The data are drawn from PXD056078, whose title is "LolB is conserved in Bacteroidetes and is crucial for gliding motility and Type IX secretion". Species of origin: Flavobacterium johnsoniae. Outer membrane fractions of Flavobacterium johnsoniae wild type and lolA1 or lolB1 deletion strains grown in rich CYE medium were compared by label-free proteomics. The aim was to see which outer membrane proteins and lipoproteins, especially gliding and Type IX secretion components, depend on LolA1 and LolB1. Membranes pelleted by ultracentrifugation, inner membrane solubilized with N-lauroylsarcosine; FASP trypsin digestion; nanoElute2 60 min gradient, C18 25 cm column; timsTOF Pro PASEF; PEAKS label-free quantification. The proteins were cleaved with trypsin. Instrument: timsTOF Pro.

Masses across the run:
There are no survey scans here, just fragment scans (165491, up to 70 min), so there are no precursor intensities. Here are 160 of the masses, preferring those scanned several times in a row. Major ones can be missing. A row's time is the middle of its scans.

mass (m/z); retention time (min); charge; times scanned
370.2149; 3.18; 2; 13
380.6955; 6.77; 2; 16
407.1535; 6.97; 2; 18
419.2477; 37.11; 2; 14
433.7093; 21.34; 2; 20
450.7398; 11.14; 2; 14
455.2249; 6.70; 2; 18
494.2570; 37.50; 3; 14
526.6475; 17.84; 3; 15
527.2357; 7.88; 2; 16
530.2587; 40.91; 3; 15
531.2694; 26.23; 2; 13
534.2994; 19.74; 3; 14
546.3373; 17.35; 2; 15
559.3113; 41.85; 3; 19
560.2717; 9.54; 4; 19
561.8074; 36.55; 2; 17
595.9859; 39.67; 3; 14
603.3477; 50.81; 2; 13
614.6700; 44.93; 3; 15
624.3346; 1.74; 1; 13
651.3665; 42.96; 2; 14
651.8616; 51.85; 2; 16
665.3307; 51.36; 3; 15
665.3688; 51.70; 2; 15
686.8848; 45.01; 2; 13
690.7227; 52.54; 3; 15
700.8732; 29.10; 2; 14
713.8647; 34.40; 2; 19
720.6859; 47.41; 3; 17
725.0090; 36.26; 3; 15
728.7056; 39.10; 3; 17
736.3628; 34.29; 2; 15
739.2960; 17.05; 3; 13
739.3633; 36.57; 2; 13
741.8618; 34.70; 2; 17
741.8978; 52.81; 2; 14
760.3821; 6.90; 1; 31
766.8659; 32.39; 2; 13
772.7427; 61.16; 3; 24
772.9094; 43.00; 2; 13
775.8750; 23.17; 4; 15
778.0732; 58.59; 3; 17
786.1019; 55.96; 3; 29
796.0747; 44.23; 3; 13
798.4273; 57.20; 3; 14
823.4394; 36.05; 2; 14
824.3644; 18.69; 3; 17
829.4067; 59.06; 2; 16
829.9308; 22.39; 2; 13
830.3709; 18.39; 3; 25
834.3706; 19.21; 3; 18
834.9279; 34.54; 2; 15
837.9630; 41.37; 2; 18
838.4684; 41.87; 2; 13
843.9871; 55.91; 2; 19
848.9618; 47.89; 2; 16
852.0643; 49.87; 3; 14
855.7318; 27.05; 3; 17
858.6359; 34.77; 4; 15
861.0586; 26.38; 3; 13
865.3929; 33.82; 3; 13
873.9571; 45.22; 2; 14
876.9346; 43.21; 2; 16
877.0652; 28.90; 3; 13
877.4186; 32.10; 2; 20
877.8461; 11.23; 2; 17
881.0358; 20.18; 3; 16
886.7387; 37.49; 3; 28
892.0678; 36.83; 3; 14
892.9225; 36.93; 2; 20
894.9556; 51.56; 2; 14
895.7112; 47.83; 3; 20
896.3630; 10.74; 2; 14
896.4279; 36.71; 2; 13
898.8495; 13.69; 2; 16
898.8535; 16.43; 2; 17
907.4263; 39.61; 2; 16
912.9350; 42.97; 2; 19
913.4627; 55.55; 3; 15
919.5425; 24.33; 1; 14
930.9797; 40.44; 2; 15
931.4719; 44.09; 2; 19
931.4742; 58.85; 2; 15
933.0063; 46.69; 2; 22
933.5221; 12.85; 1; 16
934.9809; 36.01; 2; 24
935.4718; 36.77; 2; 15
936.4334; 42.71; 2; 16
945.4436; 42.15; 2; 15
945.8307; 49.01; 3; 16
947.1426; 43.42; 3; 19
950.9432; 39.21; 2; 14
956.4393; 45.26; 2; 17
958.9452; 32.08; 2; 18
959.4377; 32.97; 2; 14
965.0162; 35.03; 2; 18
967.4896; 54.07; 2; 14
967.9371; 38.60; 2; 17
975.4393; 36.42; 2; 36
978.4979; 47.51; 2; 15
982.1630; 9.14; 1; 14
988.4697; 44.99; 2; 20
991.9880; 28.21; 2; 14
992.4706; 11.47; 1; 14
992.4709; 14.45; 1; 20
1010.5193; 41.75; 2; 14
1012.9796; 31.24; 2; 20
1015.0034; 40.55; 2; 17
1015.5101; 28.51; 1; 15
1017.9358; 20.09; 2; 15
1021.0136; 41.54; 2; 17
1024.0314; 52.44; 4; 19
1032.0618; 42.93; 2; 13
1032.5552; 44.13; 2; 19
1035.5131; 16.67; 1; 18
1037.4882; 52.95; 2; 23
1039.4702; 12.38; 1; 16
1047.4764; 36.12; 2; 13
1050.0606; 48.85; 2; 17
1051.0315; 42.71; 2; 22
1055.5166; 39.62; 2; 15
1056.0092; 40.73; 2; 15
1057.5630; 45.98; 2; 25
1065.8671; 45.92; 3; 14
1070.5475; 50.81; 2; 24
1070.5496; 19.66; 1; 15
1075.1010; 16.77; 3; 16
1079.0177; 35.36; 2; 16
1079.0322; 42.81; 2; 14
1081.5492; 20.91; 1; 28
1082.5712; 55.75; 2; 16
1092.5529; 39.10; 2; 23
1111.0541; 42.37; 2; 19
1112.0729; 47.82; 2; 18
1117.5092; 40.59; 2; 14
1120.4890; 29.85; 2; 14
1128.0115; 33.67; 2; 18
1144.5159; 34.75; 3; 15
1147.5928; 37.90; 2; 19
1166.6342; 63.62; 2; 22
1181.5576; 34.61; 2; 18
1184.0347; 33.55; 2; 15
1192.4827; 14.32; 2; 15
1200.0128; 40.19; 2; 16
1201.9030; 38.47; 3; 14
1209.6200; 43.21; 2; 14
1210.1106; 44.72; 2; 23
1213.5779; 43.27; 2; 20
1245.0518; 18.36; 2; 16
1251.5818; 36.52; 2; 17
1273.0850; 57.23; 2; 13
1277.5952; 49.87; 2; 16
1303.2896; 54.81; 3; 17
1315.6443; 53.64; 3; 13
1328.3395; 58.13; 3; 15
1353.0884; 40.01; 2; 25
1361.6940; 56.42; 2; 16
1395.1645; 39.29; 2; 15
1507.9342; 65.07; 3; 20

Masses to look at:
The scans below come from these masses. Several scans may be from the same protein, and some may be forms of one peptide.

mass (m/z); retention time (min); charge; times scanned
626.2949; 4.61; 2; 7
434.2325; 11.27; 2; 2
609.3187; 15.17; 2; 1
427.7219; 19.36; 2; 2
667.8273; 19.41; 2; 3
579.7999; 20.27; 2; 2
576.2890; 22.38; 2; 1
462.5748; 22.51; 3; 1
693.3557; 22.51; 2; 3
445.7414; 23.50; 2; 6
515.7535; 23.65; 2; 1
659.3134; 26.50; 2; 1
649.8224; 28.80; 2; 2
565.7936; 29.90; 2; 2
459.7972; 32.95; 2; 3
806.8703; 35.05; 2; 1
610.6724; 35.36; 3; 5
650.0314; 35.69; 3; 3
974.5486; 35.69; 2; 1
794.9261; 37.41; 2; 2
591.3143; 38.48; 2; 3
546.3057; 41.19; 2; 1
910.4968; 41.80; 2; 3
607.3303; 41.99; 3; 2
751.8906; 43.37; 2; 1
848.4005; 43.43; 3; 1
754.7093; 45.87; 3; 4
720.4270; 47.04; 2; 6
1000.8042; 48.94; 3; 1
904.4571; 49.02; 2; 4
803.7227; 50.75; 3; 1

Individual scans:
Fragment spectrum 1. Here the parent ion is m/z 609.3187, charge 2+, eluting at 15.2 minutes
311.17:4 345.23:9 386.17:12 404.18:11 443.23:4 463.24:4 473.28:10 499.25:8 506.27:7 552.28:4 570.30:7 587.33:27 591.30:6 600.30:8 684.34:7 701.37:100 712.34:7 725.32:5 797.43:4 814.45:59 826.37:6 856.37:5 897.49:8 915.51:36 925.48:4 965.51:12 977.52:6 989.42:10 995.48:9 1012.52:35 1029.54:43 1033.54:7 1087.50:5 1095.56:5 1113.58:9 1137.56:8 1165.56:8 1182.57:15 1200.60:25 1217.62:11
Suggested sequence: STNTLNNQGIR
Confidence: 99%
Ions assigned:
m/z 345.23: y3
m/z 386.17: b4-H2O
m/z 404.18: b4
m/z 443.23: internal NTLN
m/z 473.28: y4
m/z 499.25: b5-H2O
m/z 506.27: y9-H2O^2
m/z 570.30: y5-NH3
m/z 587.33: y5
m/z 684.34: y6-NH3
m/z 701.37: y6
m/z 797.43: y7-NH3
m/z 814.45: y7
m/z 897.49: y8-H2O
m/z 915.51: y8
m/z 1012.52: y9-NH3
m/z 1029.54: y9
m/z 1113.58: y10-NH3
m/z 1217.62: p

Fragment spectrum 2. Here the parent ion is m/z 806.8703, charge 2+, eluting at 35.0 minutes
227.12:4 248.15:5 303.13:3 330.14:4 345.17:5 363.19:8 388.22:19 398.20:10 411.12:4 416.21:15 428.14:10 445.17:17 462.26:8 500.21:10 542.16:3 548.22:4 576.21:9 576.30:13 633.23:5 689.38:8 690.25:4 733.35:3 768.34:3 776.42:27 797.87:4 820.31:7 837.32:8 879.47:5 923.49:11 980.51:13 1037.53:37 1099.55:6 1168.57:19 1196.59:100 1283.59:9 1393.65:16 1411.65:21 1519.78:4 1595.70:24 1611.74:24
Suggested sequence: SNQDMGGFSLNVDTK
Confidence: 99%
Ions assigned:
m/z 330.14: b3
m/z 363.19: y3
m/z 428.14: b4-NH3
m/z 445.17: b4
m/z 462.26: y4
m/z 576.21: b5
m/z 576.30: y5
m/z 633.23: b6
m/z 689.38: y6
m/z 690.25: b7
m/z 776.42: y7
m/z 797.87: p-H2O^2
m/z 837.32: b8
m/z 923.49: y8
m/z 980.51: y9
m/z 1037.53: y10
m/z 1168.57: y11
m/z 1283.59: y12
m/z 1393.65: y13-H2O
m/z 1411.65: y13
Probably mixed in: ASSGLPGYYEVNLNK (2+, m/z 806.41): b4 303.13, b5 416.21, b8 733.35, y9 1099.55, y10 1196.59

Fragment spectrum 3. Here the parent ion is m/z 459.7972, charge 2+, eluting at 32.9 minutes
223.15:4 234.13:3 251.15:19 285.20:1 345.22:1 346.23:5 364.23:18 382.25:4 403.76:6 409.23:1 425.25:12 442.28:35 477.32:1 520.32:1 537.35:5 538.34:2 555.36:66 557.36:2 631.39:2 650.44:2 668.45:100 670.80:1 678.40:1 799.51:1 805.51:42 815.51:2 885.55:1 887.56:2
Suggested sequence: LHILPGLR
Confidence: 99%
Ions assigned:
m/z 223.15: a2
m/z 251.15: b2
m/z 345.22: y3
m/z 346.23: b3-H2O
m/z 364.23: b3
m/z 425.25: y4-NH3
m/z 442.28: y4
m/z 477.32: b4
m/z 555.36: y5
m/z 631.39: b6
m/z 668.45: y6
m/z 805.51: y7

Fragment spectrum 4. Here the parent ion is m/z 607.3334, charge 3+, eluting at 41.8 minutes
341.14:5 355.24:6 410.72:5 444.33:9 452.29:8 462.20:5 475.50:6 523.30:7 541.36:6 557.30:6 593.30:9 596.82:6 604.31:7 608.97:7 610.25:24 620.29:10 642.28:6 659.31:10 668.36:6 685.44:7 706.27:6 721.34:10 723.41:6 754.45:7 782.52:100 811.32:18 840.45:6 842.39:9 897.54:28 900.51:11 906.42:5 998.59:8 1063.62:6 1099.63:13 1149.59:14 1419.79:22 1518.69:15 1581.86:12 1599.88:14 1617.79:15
Suggested sequence: TTYGGLQTTDPQLLALK
Confidence: 90%
Ions assigned:
m/z 444.33: y4
m/z 452.29: internal PQLL
m/z 462.20: b5-H2O
m/z 593.30: b6
m/z 721.34: b7
m/z 782.52: y7
m/z 897.54: y8
m/z 906.42: b9-NH3
m/z 998.59: y9
m/z 1099.63: y10
m/z 1599.88: y15-H2O

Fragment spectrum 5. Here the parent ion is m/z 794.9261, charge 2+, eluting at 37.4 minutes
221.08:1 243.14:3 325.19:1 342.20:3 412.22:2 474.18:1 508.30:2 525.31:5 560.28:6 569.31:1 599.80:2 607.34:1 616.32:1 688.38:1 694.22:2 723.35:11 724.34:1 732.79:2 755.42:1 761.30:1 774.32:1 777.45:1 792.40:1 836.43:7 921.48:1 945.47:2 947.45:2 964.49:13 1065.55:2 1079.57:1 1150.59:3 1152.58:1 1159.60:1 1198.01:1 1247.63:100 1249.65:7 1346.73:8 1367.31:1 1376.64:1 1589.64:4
Suggested sequence: ELVPSVQLYSSNPR
Confidence: 99%
Ions assigned:
m/z 243.14: b2
m/z 342.20: b3
m/z 412.22: internal PSVQ
m/z 525.31: internal PSVQL
m/z 560.28: y5
m/z 607.34: b6-H2O
m/z 723.35: y6
m/z 836.43: y7
m/z 947.45: y8-NH3
m/z 964.49: y8
m/z 1150.59: y10
m/z 1247.63: y11
m/z 1346.73: y12

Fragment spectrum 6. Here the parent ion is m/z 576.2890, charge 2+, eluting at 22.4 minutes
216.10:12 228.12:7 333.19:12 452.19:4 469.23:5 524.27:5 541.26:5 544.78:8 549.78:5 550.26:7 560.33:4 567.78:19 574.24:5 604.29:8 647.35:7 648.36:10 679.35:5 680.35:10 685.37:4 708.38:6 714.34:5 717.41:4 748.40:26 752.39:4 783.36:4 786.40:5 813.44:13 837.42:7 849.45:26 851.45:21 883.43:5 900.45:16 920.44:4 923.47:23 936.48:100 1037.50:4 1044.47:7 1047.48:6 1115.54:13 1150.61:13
Suggested sequence: SQSTTSNLWK
Confidence: 99%
Ions assigned:
m/z 216.10: b2
m/z 333.19: y2
m/z 524.27: y9-NH3^2
m/z 567.78: p-NH3^2
m/z 574.24: b6-H2O
m/z 647.35: y5
m/z 748.40: y6
m/z 849.45: y7
m/z 936.48: y8

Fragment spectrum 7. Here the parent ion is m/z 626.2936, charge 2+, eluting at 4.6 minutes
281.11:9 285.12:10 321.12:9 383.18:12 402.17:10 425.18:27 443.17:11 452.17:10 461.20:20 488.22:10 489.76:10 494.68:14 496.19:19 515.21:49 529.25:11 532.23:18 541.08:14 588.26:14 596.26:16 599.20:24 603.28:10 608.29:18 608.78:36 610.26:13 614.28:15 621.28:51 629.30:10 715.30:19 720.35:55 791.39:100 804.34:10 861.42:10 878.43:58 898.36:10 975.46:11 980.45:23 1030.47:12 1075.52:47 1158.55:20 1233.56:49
Suggested sequence: GTTNSAVTDNSGK
Confidence: 90%
Ions assigned:
m/z 461.20: b5
m/z 488.22: y10-NH3^2
m/z 515.21: b6-NH3
m/z 532.23: b6
m/z 603.28: y6-H2O
m/z 614.28: b7-NH3
m/z 621.28: y6
m/z 720.35: y7
m/z 791.39: y8
m/z 878.43: y9

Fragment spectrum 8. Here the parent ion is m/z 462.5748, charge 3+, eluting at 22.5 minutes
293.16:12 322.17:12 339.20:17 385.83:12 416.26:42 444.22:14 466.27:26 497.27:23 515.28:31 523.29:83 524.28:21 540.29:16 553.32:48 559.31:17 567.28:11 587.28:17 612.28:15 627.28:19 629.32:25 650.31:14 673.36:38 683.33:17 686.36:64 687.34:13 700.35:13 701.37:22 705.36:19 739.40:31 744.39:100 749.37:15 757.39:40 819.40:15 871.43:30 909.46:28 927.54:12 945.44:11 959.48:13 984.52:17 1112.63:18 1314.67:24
Suggested sequence: ASDKINAYGTFAK
Confidence: 99%
Ions assigned:
m/z 466.27: y4
m/z 497.27: b5-H2O
m/z 515.28: b5
m/z 523.29: y5
m/z 629.32: b6
m/z 683.33: b7-NH3
m/z 686.36: y6
m/z 757.39: y7
m/z 871.43: y8
m/z 984.52: y9
m/z 1112.63: y10
m/z 1314.67: y12

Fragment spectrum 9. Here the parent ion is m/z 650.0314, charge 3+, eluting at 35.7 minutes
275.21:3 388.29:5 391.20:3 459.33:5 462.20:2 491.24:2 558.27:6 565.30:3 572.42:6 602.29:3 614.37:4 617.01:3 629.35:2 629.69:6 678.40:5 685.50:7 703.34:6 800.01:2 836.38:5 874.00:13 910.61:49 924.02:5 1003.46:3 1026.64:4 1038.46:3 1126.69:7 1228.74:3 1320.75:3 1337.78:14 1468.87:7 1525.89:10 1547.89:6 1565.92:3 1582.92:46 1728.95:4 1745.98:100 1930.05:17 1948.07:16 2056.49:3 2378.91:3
Compared with scan 4, the neutral mass is about 128.09 Da heavier. Shifted by that mass: scan 4's y4 to 572.42 (y5 here), y7 to 910.61 (y8 here), y9 to 1126.69 (y10 here).
Suggested sequence: TTYGGLQTTDPQLLALKK
Confidence: 99%
Ions assigned:
m/z 275.21: y2
m/z 388.29: y3
m/z 459.33: y4
m/z 462.20: b5-H2O
m/z 572.42: y5
m/z 614.37: y11^2
m/z 678.40: y12^2
m/z 685.50: y6
m/z 703.34: b7-H2O
m/z 910.61: y8
m/z 924.02: y17^2
m/z 1038.46: b10
m/z 1126.69: y10
m/z 1337.78: y12-H2O
m/z 1468.87: y13
m/z 1525.89: y14
m/z 1565.92: y15-NH3
m/z 1582.92: y15
m/z 1728.95: y16-NH3
m/z 1745.98: y16
m/z 1948.07: p

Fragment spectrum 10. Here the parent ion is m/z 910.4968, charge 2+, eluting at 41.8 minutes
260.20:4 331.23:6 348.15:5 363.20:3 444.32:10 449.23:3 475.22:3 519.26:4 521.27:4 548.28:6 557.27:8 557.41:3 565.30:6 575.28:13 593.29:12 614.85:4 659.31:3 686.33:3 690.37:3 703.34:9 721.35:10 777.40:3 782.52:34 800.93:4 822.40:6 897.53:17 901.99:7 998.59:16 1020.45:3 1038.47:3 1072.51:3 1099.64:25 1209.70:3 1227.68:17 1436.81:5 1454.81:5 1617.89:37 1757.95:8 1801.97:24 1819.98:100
The same neutral mass as scan 4, at another charge and at about the same time. The peaks in common include scan 4's b6, b7, y4, y7, y8, y9 and y10.
Suggested sequence: TTYGGLQTTDPQLLALK
Confidence: 99%
Ions assigned:
m/z 260.20: y2
m/z 331.23: y3
m/z 348.15: b3-H2O
m/z 444.32: y4
m/z 557.41: y5
m/z 565.30: a6
m/z 575.28: b6-H2O
m/z 593.29: b6
m/z 703.34: b7-H2O
m/z 721.35: b7
m/z 782.52: y7
m/z 800.93: y15-NH3^2
m/z 822.40: b8
m/z 897.53: y8
m/z 901.99: p-NH3^2
m/z 998.59: y9
m/z 1020.45: b10-H2O
m/z 1038.47: b10
m/z 1099.64: y10
m/z 1209.70: y11-H2O
m/z 1227.68: y11
m/z 1436.81: y14-H2O
m/z 1454.81: y14
m/z 1617.89: y15
m/z 1819.98: p

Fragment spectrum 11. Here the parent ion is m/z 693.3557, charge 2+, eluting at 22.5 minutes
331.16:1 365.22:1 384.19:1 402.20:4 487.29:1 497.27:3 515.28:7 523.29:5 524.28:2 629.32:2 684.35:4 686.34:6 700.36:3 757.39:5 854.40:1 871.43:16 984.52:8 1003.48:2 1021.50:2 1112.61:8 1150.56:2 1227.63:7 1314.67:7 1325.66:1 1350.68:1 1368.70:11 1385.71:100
Same neutral mass as scan 8, at another charge and at about the same time. Recurring here: that scan's b6, y5, y6, y7, y8, y9, y10 and y12.
Suggested sequence: ASDKINAYGTFAK
Confidence: 99%
Ions assigned:
m/z 365.22: y3
m/z 384.19: b4-H2O
m/z 402.20: b4
m/z 487.29: a5
m/z 497.27: b5-H2O
m/z 515.28: b5
m/z 523.29: y5
m/z 629.32: b6
m/z 684.35: p-H2O^2
m/z 686.34: y6
m/z 700.36: b7
m/z 757.39: y7
m/z 854.40: y8-NH3
m/z 871.43: y8
m/z 984.52: y9
m/z 1003.48: b10-H2O
m/z 1021.50: b10
m/z 1112.61: y10
m/z 1150.56: b11-H2O
m/z 1227.63: y11
m/z 1314.67: y12
m/z 1385.71: p

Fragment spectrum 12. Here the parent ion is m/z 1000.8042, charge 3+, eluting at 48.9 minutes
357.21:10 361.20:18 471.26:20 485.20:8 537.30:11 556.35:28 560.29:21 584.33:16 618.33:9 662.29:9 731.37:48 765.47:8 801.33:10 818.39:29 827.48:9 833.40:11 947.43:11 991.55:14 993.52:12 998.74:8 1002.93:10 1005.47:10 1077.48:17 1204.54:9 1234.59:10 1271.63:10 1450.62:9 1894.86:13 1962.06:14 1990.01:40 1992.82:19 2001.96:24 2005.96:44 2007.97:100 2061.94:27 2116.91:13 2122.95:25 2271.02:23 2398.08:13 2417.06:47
Suggested sequence: ISGVAGVFFIDQTSQTDGTEESGNAQWR
Confidence: 90%
Ions assigned:
m/z 357.21: b4
m/z 361.20: y2
m/z 556.35: a7
m/z 560.29: y4
m/z 584.33: b7
m/z 731.37: y6
m/z 818.39: y7
m/z 947.43: y8
m/z 991.55: b10
m/z 1450.62: y13
m/z 1992.82: y18-NH3
m/z 2122.95: y19
m/z 2417.06: y21

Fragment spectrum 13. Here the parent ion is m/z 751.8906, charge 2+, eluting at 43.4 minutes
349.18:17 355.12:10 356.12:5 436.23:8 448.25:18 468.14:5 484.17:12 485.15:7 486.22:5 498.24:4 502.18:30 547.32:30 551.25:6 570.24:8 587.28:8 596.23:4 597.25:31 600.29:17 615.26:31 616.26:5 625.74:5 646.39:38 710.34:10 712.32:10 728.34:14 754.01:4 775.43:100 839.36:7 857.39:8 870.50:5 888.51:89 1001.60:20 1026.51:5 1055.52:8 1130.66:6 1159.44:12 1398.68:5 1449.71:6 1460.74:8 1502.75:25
Suggested sequence: EENELIEVVVSSR
Confidence: 99%
Ions assigned:
m/z 349.18: y3
m/z 355.12: b3-H2O
m/z 448.25: y4
m/z 484.17: b4-H2O
m/z 485.15: b4-NH3
m/z 486.22: internal ENEL
m/z 502.18: b4
m/z 547.32: y5
m/z 597.25: b5-H2O
m/z 615.26: b5
m/z 646.39: y6
m/z 710.34: b6-H2O
m/z 728.34: b6
m/z 775.43: y7
m/z 857.39: b7
m/z 870.50: y8-H2O
m/z 888.51: y8
m/z 1001.60: y9
m/z 1055.52: b9

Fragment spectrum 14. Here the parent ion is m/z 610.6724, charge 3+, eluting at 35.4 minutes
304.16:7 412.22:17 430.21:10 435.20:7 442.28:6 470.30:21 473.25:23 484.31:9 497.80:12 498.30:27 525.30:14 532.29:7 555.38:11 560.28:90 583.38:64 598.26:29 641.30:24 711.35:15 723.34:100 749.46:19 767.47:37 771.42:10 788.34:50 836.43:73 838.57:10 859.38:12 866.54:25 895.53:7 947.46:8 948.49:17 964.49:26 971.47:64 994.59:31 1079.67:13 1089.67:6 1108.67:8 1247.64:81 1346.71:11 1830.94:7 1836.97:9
Relative to scan 5, this peptide measures about 241.16 Da heavier. The peaks in common include scan 5's y5, y6, y7, y8, y11 and y12.
Suggested sequence: IKELVPSVQLYSSNPR
Confidence: 99%
Ions assigned:
m/z 412.22: internal PSVQ
m/z 470.30: internal KELV
m/z 473.25: y4
m/z 484.31: b4
m/z 497.80: b9^2
m/z 525.30: internal PSVQL
m/z 532.29: y9^2
m/z 560.28: y5
m/z 583.38: b5
m/z 723.34: y6
m/z 749.46: b7-H2O
m/z 767.47: b7
m/z 771.42: b14-NH3^2
m/z 836.43: y7
m/z 866.54: b8
m/z 947.46: y8-NH3
m/z 964.49: y8
m/z 994.59: b9
m/z 1089.67: b10-H2O
m/z 1247.64: y11
m/z 1346.71: y12
Probably mixed in: KWDPNM[Oxidation]APYIYMER (3+, m/z 610.61): y2 304.16, y3 435.20, y4 598.26, b5 641.30, y5 711.35, b6 788.34, b7 859.38, y7 971.47

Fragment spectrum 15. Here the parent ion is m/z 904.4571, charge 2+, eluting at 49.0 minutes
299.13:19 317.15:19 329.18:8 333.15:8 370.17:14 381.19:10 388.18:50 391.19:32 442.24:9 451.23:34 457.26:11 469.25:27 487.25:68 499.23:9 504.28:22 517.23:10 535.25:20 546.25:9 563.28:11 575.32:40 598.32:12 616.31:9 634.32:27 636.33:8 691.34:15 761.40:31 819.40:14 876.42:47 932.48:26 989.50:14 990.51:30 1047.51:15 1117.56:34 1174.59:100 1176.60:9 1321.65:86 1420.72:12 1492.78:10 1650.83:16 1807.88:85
Suggested sequence: ASSAAVFGQIDWAITDR
Confidence: 99%
Ions assigned:
m/z 299.13: b4-H2O
m/z 317.15: b4
m/z 329.18: internal SAAV
m/z 333.15: internal FGQ
m/z 370.17: b5-H2O
m/z 388.18: b5
m/z 391.19: y3
m/z 469.25: b6-H2O
m/z 487.25: b6
m/z 504.28: y4
m/z 575.32: y5
m/z 616.31: b7-H2O
m/z 634.32: b7
m/z 691.34: b8
m/z 761.40: y6
m/z 819.40: b9
m/z 876.42: y7
m/z 932.48: b10
m/z 989.50: y8
m/z 1047.51: b11
m/z 1117.56: y9
m/z 1174.59: y10
m/z 1321.65: y11
m/z 1420.72: y12

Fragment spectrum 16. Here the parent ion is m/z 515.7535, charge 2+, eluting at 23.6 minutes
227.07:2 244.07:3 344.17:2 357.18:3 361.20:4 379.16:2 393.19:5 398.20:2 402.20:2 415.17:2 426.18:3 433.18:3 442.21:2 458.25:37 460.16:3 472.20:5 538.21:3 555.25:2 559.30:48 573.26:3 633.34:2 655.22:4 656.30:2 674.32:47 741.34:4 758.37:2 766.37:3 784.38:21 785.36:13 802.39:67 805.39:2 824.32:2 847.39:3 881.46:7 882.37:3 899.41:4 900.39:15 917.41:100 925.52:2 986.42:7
Suggested sequence: IDQDTPWR
Confidence: 99%
Ions assigned:
m/z 344.17: y2-NH3
m/z 357.18: b3
m/z 361.20: y2
m/z 458.25: y3
m/z 472.20: b4
m/z 555.25: b5-H2O
m/z 559.30: y4
m/z 573.26: b5
m/z 674.32: y5
m/z 784.38: y6-H2O
m/z 785.36: y6-NH3
m/z 802.39: y6
m/z 899.41: y7-H2O
m/z 900.39: y7-NH3
m/z 917.41: y7

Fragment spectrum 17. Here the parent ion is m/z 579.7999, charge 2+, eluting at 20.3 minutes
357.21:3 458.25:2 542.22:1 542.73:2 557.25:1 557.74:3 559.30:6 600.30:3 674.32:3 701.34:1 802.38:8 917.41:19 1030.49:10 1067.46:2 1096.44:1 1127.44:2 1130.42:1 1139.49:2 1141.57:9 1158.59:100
Against scan 16, this peptide measures about 128.09 Da heavier. Shared peaks include that scan's y3, y4, y5, y6 and y7. Moved by the same mass: scan 16's b4 to 600.30 (b5 here), b5 to 701.34 (b6 here).
Suggested sequence: KIDQDTPWR
Confidence: 99%
Ions assigned:
m/z 357.21: b3
m/z 458.25: y3
m/z 559.30: y4
m/z 600.30: b5
m/z 674.32: y5
m/z 701.34: b6
m/z 802.38: y6
m/z 917.41: y7
m/z 1030.49: y8
m/z 1158.59: p

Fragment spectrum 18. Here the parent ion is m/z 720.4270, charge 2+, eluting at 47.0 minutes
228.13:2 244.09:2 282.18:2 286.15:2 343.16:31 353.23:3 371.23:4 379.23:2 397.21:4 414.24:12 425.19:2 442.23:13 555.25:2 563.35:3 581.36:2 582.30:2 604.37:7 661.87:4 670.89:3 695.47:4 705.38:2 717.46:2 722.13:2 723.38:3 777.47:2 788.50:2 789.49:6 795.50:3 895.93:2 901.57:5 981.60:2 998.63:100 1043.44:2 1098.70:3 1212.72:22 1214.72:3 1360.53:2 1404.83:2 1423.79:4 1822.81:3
Suggested sequence: VQDVPIAISVITGK
Confidence: 99%
Ions assigned:
m/z 228.13: b2
m/z 282.18: internal PIA
m/z 343.16: b3
m/z 414.24: a4
m/z 442.23: b4
m/z 581.36: internal PIAISV
m/z 604.37: y6
m/z 670.89: y13^2
m/z 717.46: y7
m/z 901.57: y9
m/z 981.60: y10-NH3
m/z 998.63: y10
m/z 1212.72: y12

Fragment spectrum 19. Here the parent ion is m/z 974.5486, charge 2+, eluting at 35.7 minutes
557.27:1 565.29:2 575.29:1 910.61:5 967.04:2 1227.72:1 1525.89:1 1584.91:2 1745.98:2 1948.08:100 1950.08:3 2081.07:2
The same neutral mass as scan 9, at another charge and at about the same time. The peaks in common include that scan's y8, y14 and y16.
Suggested sequence: TTYGGLQTTDPQLLALKK
Confidence: 60%
Other possibilities: none of these 40%
Ions assigned:
m/z 575.29: b6-H2O
m/z 910.61: y8
m/z 1227.72: y11
m/z 1525.89: y14
m/z 1745.98: y16
m/z 1948.08: p

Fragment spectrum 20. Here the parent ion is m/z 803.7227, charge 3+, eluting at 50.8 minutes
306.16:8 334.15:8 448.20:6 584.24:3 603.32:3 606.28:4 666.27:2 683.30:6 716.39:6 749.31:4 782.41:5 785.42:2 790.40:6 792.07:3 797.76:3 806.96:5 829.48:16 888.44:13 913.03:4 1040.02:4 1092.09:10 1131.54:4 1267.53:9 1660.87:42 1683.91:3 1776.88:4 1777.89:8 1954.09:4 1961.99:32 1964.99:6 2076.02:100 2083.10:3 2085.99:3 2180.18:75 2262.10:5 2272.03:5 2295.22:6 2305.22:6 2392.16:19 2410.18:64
Suggested sequence: FWNWDPSNDRDFTGLQVLAK
Confidence: 90%
Ions assigned:
m/z 306.16: a2
m/z 334.15: b2
m/z 448.20: b3
m/z 749.31: b5
m/z 782.41: y14^2
m/z 888.44: y16^2
m/z 1131.54: y19^2
m/z 1660.87: y15
m/z 1961.99: y17
m/z 2076.02: y18
m/z 2262.10: y19
Probably mixed in: NNPEEVIGEKDIQLLIDQVNK (3+, m/z 803.43): y5 603.32, b6 683.30, y6 716.39, y7 829.48, y17 1954.09, y19 2180.18

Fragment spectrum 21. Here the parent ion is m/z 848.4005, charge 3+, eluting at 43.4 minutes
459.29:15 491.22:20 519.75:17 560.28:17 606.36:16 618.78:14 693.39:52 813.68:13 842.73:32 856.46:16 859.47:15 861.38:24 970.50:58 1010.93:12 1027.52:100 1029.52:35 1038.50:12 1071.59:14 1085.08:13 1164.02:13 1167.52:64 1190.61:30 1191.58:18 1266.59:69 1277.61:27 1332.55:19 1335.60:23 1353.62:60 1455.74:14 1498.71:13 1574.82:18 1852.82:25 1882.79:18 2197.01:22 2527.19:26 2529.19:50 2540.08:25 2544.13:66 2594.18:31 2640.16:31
Suggested sequence: KPSFTSGADFEVSYGNYSFLQAK
Confidence: 90%
Ions assigned:
m/z 459.29: y4
m/z 519.75: b10^2
m/z 606.36: y5
m/z 693.39: y6
m/z 842.73: p-NH3^3
m/z 856.46: y7
m/z 970.50: y8
m/z 1027.52: y9
m/z 1038.50: b10
m/z 1167.52: b11
m/z 1190.61: y10
m/z 1266.59: b12
m/z 1277.61: y11
m/z 1335.60: b13-H2O
m/z 1353.62: b13

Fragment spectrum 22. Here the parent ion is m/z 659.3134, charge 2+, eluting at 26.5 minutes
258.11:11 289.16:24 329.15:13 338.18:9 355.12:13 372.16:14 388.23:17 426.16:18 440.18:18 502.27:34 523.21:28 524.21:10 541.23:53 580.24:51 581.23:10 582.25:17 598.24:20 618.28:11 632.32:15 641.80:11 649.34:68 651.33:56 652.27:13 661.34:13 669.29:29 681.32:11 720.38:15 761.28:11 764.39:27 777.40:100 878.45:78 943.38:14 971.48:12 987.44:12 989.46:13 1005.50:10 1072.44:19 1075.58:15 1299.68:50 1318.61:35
Suggested sequence: [Gln->pyro-Glu]-QAEQTGAFNVNR
Confidence: 99%
Ions assigned:
m/z 258.11: internal EQ
m/z 289.16: y2
m/z 329.15: internal AEQ
m/z 388.23: y3
m/z 440.18: b4
m/z 502.27: y4
m/z 523.21: b5-H2O
m/z 541.23: b5
m/z 580.24: b6-H2O
m/z 581.23: b6-NH3
m/z 598.24: b6
m/z 632.32: y5-NH3
m/z 649.34: y5
m/z 652.27: b7-NH3
m/z 669.29: b7
m/z 720.38: y6
m/z 777.40: y7
m/z 878.45: y8

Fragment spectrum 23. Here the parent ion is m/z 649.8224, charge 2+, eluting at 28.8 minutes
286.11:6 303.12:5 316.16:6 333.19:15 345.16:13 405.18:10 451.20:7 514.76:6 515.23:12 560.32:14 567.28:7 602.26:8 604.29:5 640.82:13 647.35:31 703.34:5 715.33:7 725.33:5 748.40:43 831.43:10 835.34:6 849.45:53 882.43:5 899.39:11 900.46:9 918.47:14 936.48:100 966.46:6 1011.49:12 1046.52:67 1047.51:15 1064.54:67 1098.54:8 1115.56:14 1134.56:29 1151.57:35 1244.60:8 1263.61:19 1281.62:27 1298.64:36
Compared with scan 6, this peptide measures about 147.07 Da heavier. Recurring here: scan 6's y2, y5, y6, y7 and y8.
Suggested sequence: FSQSTTSNLWK
Confidence: 99%
Ions assigned:
m/z 333.19: y2
m/z 345.16: b3-H2O
m/z 560.32: y4
m/z 567.28: y10-H2O^2
m/z 640.82: p-H2O^2
m/z 647.35: y5
m/z 748.40: y6
m/z 831.43: y7-H2O
m/z 849.45: y7
m/z 918.47: y8-H2O
m/z 936.48: y8
m/z 966.46: b9
m/z 1046.52: y9-H2O
m/z 1047.51: y9-NH3
m/z 1064.54: y9
m/z 1151.57: y10
m/z 1298.64: p

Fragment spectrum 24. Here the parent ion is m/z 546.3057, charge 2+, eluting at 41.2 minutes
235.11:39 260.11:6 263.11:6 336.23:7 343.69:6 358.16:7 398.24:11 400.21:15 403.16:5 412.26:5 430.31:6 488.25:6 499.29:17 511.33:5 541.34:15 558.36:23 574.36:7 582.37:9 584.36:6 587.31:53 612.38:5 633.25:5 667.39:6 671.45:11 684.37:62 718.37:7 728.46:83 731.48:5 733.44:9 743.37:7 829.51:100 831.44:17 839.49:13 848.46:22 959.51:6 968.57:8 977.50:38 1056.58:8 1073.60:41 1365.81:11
Suggested sequence: DFTGLQVLAK
Confidence: 99%
Ions assigned:
m/z 235.11: a2
m/z 336.23: y6^2
m/z 400.21: internal TGLQ
m/z 403.16: b4-H2O
m/z 430.31: y4
m/z 541.34: y5-NH3
m/z 558.36: y5
m/z 671.45: y6
m/z 728.46: y7
m/z 743.37: b7-H2O
m/z 829.51: y8

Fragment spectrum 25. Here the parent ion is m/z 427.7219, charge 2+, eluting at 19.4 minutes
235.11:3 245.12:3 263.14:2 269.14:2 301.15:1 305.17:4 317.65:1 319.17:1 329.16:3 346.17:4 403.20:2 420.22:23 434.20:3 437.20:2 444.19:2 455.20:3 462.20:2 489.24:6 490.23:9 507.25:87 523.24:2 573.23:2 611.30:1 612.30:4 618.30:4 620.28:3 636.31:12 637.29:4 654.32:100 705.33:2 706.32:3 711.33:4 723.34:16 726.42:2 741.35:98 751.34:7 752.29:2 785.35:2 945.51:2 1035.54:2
Suggested sequence: LSFSGTSR
Confidence: 99%
Ions assigned:
m/z 235.11: internal SF
m/z 245.12: y2-NH3
m/z 346.17: y3-NH3
m/z 403.20: y4-NH3
m/z 420.22: y4
m/z 489.24: y5-H2O
m/z 490.23: y5-NH3
m/z 507.25: y5
m/z 636.31: y6-H2O
m/z 637.29: y6-NH3
m/z 654.32: y6
m/z 723.34: y7-H2O
m/z 741.35: y7

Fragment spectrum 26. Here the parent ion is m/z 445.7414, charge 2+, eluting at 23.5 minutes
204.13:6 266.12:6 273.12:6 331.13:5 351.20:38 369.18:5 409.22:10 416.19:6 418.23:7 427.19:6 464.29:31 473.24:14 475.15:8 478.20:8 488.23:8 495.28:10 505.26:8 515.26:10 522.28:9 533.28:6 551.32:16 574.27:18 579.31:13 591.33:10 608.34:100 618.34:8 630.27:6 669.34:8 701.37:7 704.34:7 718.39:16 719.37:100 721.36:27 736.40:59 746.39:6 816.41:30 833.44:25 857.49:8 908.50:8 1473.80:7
Suggested sequence: GPQGSLFGK
Confidence: 99%
Ions assigned:
m/z 204.13: y2
m/z 273.12: internal QGS
m/z 351.20: y3
m/z 427.19: b5
m/z 464.29: y4
m/z 522.28: b6-H2O
m/z 551.32: y5
m/z 608.34: y6
m/z 669.34: b7-H2O
m/z 718.39: y7-H2O
m/z 719.37: y7-NH3
m/z 736.40: y7
m/z 816.41: y8-NH3
m/z 833.44: y8

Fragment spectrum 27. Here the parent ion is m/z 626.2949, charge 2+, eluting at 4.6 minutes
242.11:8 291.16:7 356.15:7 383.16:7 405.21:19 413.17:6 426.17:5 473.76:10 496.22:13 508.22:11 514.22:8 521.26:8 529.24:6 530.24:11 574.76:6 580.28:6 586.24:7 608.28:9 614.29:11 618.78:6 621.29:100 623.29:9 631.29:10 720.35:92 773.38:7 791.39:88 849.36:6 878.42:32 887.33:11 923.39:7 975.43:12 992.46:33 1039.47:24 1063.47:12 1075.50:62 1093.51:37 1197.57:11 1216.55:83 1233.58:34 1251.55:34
Same precursor as scan 7 and at about the same time. Recurring here: scan 7's y6, y7, y8 and y9.
Suggested sequence: GTTNSAVTDNSGK
Confidence: 99%
Ions assigned:
m/z 242.11: b3-H2O
m/z 291.16: y3
m/z 356.15: b4-H2O
m/z 405.21: y4
m/z 514.22: b6-H2O
m/z 614.29: b7-NH3
m/z 621.29: y6
m/z 631.29: b7
m/z 720.35: y7
m/z 773.38: y8-H2O
m/z 791.39: y8
m/z 878.42: y9
m/z 975.43: y10-NH3
m/z 992.46: y10
m/z 1075.50: y11-H2O
m/z 1093.51: y11

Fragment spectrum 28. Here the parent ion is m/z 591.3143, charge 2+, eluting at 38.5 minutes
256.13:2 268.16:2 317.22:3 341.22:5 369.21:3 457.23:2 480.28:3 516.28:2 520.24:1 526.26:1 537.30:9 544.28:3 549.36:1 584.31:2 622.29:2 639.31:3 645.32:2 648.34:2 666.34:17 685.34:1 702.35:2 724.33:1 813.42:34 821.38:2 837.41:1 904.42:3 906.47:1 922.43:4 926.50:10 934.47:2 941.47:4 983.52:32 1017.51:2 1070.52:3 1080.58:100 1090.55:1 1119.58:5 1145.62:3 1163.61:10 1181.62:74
Suggested sequence: TPGLFEGYGIK
Confidence: 99%
Ions assigned:
m/z 256.13: b3
m/z 317.22: y3
m/z 341.22: a4
m/z 369.21: b4
m/z 480.28: y4
m/z 516.28: b5
m/z 537.30: y5
m/z 544.28: internal PGLFE
m/z 645.32: b6
m/z 648.34: y6-H2O
m/z 666.34: y6
m/z 702.35: b7
m/z 813.42: y7
m/z 904.42: b9-H2O
m/z 922.43: b9
m/z 926.50: y8
m/z 983.52: y9
m/z 1017.51: b10-H2O
m/z 1080.58: y10
m/z 1181.62: p

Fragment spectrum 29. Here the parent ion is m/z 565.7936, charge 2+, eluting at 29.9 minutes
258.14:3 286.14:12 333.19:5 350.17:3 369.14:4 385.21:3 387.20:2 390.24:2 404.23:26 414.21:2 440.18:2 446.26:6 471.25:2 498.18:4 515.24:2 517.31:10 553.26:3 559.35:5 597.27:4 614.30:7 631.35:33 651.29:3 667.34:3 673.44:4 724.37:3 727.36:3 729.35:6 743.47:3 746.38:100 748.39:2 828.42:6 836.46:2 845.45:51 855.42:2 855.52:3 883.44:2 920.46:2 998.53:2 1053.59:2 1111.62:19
Suggested sequence: DGLVDNIATGR
Confidence: 99%
Ions assigned:
m/z 286.14: b3
m/z 333.19: y3
m/z 385.21: b4
m/z 387.20: y4-NH3
m/z 404.23: y4
m/z 471.25: y9-NH3^2
m/z 517.31: y5
m/z 631.35: y6
m/z 727.36: b7
m/z 729.35: y7-NH3
m/z 746.38: y7
m/z 828.42: y8-NH3
m/z 845.45: y8
m/z 998.53: y10-NH3

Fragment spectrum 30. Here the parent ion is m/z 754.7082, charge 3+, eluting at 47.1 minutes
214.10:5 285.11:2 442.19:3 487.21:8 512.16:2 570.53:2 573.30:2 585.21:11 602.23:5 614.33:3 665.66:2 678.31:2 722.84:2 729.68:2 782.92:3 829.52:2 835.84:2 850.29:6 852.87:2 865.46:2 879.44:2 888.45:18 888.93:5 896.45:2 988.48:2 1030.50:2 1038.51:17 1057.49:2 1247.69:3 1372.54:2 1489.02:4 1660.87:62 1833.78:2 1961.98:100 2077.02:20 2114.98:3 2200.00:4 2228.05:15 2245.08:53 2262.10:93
Relative to scan 20, this peptide measures about 147.04 Da lighter. Recurring here: scan 20's y15, y16^2 and y17.
Suggested sequence: WNWDPSNDRDFTGLQVLAK
Confidence: 90%
Ions assigned:
m/z 487.21: b3
m/z 585.21: b4-NH3
m/z 602.23: b4
m/z 829.52: y8
m/z 852.87: b14^2
m/z 879.44: y16-H2O^2
m/z 888.45: y16^2
m/z 1038.51: y18^2
m/z 1247.69: y11
m/z 1660.87: y15
m/z 1961.98: y17
m/z 2262.10: p

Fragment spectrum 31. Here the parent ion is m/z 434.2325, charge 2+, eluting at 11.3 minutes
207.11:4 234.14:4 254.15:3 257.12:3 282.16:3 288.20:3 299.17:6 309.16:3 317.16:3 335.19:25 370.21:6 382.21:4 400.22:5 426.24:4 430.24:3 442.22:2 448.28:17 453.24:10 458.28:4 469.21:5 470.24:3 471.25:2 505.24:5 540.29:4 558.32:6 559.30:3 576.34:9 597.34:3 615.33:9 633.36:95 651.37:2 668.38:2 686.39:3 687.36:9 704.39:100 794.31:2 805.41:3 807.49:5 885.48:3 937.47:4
Suggested sequence: YAGQITSK
Confidence: 99%
Ions assigned:
m/z 207.11: a2
m/z 234.14: y2
m/z 257.12: internal AGQ
m/z 299.17: internal GQI
m/z 335.19: y3
m/z 370.21: internal AGQI
m/z 448.28: y4
m/z 558.32: y5-H2O
m/z 559.30: y5-NH3
m/z 576.34: y5
m/z 633.36: y6
m/z 686.39: y7-H2O
m/z 687.36: y7-NH3
m/z 704.39: y7

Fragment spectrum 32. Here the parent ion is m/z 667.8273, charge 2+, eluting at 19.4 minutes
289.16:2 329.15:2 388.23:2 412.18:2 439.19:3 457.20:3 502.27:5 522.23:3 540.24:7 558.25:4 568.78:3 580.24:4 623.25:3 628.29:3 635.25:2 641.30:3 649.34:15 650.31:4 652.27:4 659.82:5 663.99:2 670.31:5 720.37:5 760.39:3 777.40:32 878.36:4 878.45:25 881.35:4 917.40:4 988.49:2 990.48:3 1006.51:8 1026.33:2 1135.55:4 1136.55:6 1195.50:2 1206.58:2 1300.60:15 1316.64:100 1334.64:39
Compared with scan 22, the neutral mass is about 17.03 Da heavier. Shared peaks include that scan's y2, y3, y4, y5, y7 and y8. Moved by the same mass: that scan's b4 to 457.20, b5 to 558.25.
Suggested sequence: QAEQTGAFNVNR
Confidence: 99%
Ions assigned:
m/z 289.16: y2
m/z 329.15: b3
m/z 388.23: y3
m/z 439.19: b4-H2O
m/z 457.20: b4
m/z 502.27: y4
m/z 540.24: b5-H2O
m/z 558.25: b5
m/z 649.34: y5
m/z 777.40: y7
m/z 878.45: y8
m/z 988.49: y9-H2O
m/z 1006.51: y9
m/z 1135.55: y10
m/z 1206.58: y11
m/z 1334.64: p

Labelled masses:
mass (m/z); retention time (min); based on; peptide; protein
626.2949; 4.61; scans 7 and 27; GTTNSAVTDNSGK; Iron complex outermembrane recepter protein (A0A1M5UDH3)
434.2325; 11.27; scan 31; YAGQITSK; Iron complex outermembrane recepter protein (A0A1M5UDH3)
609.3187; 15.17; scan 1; STNTLNNQGIR; Iron complex outermembrane recepter protein (A0A1M5UDH3)
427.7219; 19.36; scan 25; LSFSGTSR; Iron complex outermembrane recepter protein (A0A1M5UDH3)
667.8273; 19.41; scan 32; QAEQTGAFNVNR; Iron complex outermembrane recepter protein (A0A1M5UDH3)
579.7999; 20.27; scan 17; KIDQDTPWR; Iron complex outermembrane recepter protein (A0A1M5UDH3)
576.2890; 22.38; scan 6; SQSTTSNLWK; Iron complex outermembrane recepter protein (A0A1M5UDH3)
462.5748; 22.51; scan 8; ASDKINAYGTFAK; Iron complex outermembrane recepter protein (A0A1M5UDH3)
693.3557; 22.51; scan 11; ASDKINAYGTFAK; Iron complex outermembrane recepter protein (A0A1M5UDH3)
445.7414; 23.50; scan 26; GPQGSLFGK; Iron complex outermembrane recepter protein (A0A1M5UDH3)
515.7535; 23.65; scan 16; IDQDTPWR; Iron complex outermembrane recepter protein (A0A1M5UDH3)
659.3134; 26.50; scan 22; [Gln->pyro-Glu]-QAEQTGAFNVNR; Iron complex outermembrane recepter protein (A0A1M5UDH3)
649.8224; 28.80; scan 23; FSQSTTSNLWK; Iron complex outermembrane recepter protein (A0A1M5UDH3)
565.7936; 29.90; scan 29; DGLVDNIATGR; Iron complex outermembrane recepter protein (A0A1M5UDH3)
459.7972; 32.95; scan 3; LHILPGLR; Iron complex outermembrane recepter protein (A0A1M5UDH3)
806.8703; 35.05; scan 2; SNQDMGGFSLNVDTK; Iron complex outermembrane recepter protein (A0A1M5UDH3)
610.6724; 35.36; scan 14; IKELVPSVQLYSSNPR; Iron complex outermembrane recepter protein (A0A1M5UDH3)
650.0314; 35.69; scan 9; TTYGGLQTTDPQLLALKK; Iron complex outermembrane recepter protein (A0A1M5UDH3)
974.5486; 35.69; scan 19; TTYGGLQTTDPQLLALKK (uncertain); Iron complex outermembrane recepter protein (A0A1M5UDH3), if the peptide is right
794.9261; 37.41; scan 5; ELVPSVQLYSSNPR; Iron complex outermembrane recepter protein (A0A1M5UDH3)
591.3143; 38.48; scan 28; TPGLFEGYGIK; Iron complex outermembrane recepter protein (A0A1M5UDH3)
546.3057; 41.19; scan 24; DFTGLQVLAK; Iron complex outermembrane recepter protein (A0A1M5UDH3)
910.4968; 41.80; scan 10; TTYGGLQTTDPQLLALK; Iron complex outermembrane recepter protein (A0A1M5UDH3)
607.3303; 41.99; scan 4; TTYGGLQTTDPQLLALK; Iron complex outermembrane recepter protein (A0A1M5UDH3)
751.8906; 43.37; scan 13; EENELIEVVVSSR; Iron complex outermembrane recepter protein (A0A1M5UDH3)
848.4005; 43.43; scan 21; KPSFTSGADFEVSYGNYSFLQAK; Iron complex outermembrane recepter protein (A0A1M5UDH3)
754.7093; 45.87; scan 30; WNWDPSNDRDFTGLQVLAK; Iron complex outermembrane recepter protein (A0A1M5UDH3)
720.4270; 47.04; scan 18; VQDVPIAISVITGK; Iron complex outermembrane recepter protein (A0A1M5UDH3)
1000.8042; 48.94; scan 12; ISGVAGVFFIDQTSQTDGTEESGNAQWR; Iron complex outermembrane recepter protein (A0A1M5UDH3)
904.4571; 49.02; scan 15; ASSAAVFGQIDWAITDR; Iron complex outermembrane recepter protein (A0A1M5UDH3)
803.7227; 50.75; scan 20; FWNWDPSNDRDFTGLQVLAK; Iron complex outermembrane recepter protein (A0A1M5UDH3)

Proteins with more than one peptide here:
- Scans 1, 2, 3, 4, 5, 6, 7, 8, 9, 10, 11, 12, 13, 14, 15, 16, 17, 18, 20, 21, 22, 23, 24, 25, 26, 27, 28, 29, 30, 31 and 32: 27 peptides of Iron complex outermembrane recepter protein (SAMN05444388_113106, A0A1M5UDH3). These scans cover residues 46-58, 99-111, 117-158, 212-220, 233-255, 270-299, 364-387, 401-420, 436-493, 500-524, 537-554 and 581-593 of its 848 residues. Scan 19 may belong here too.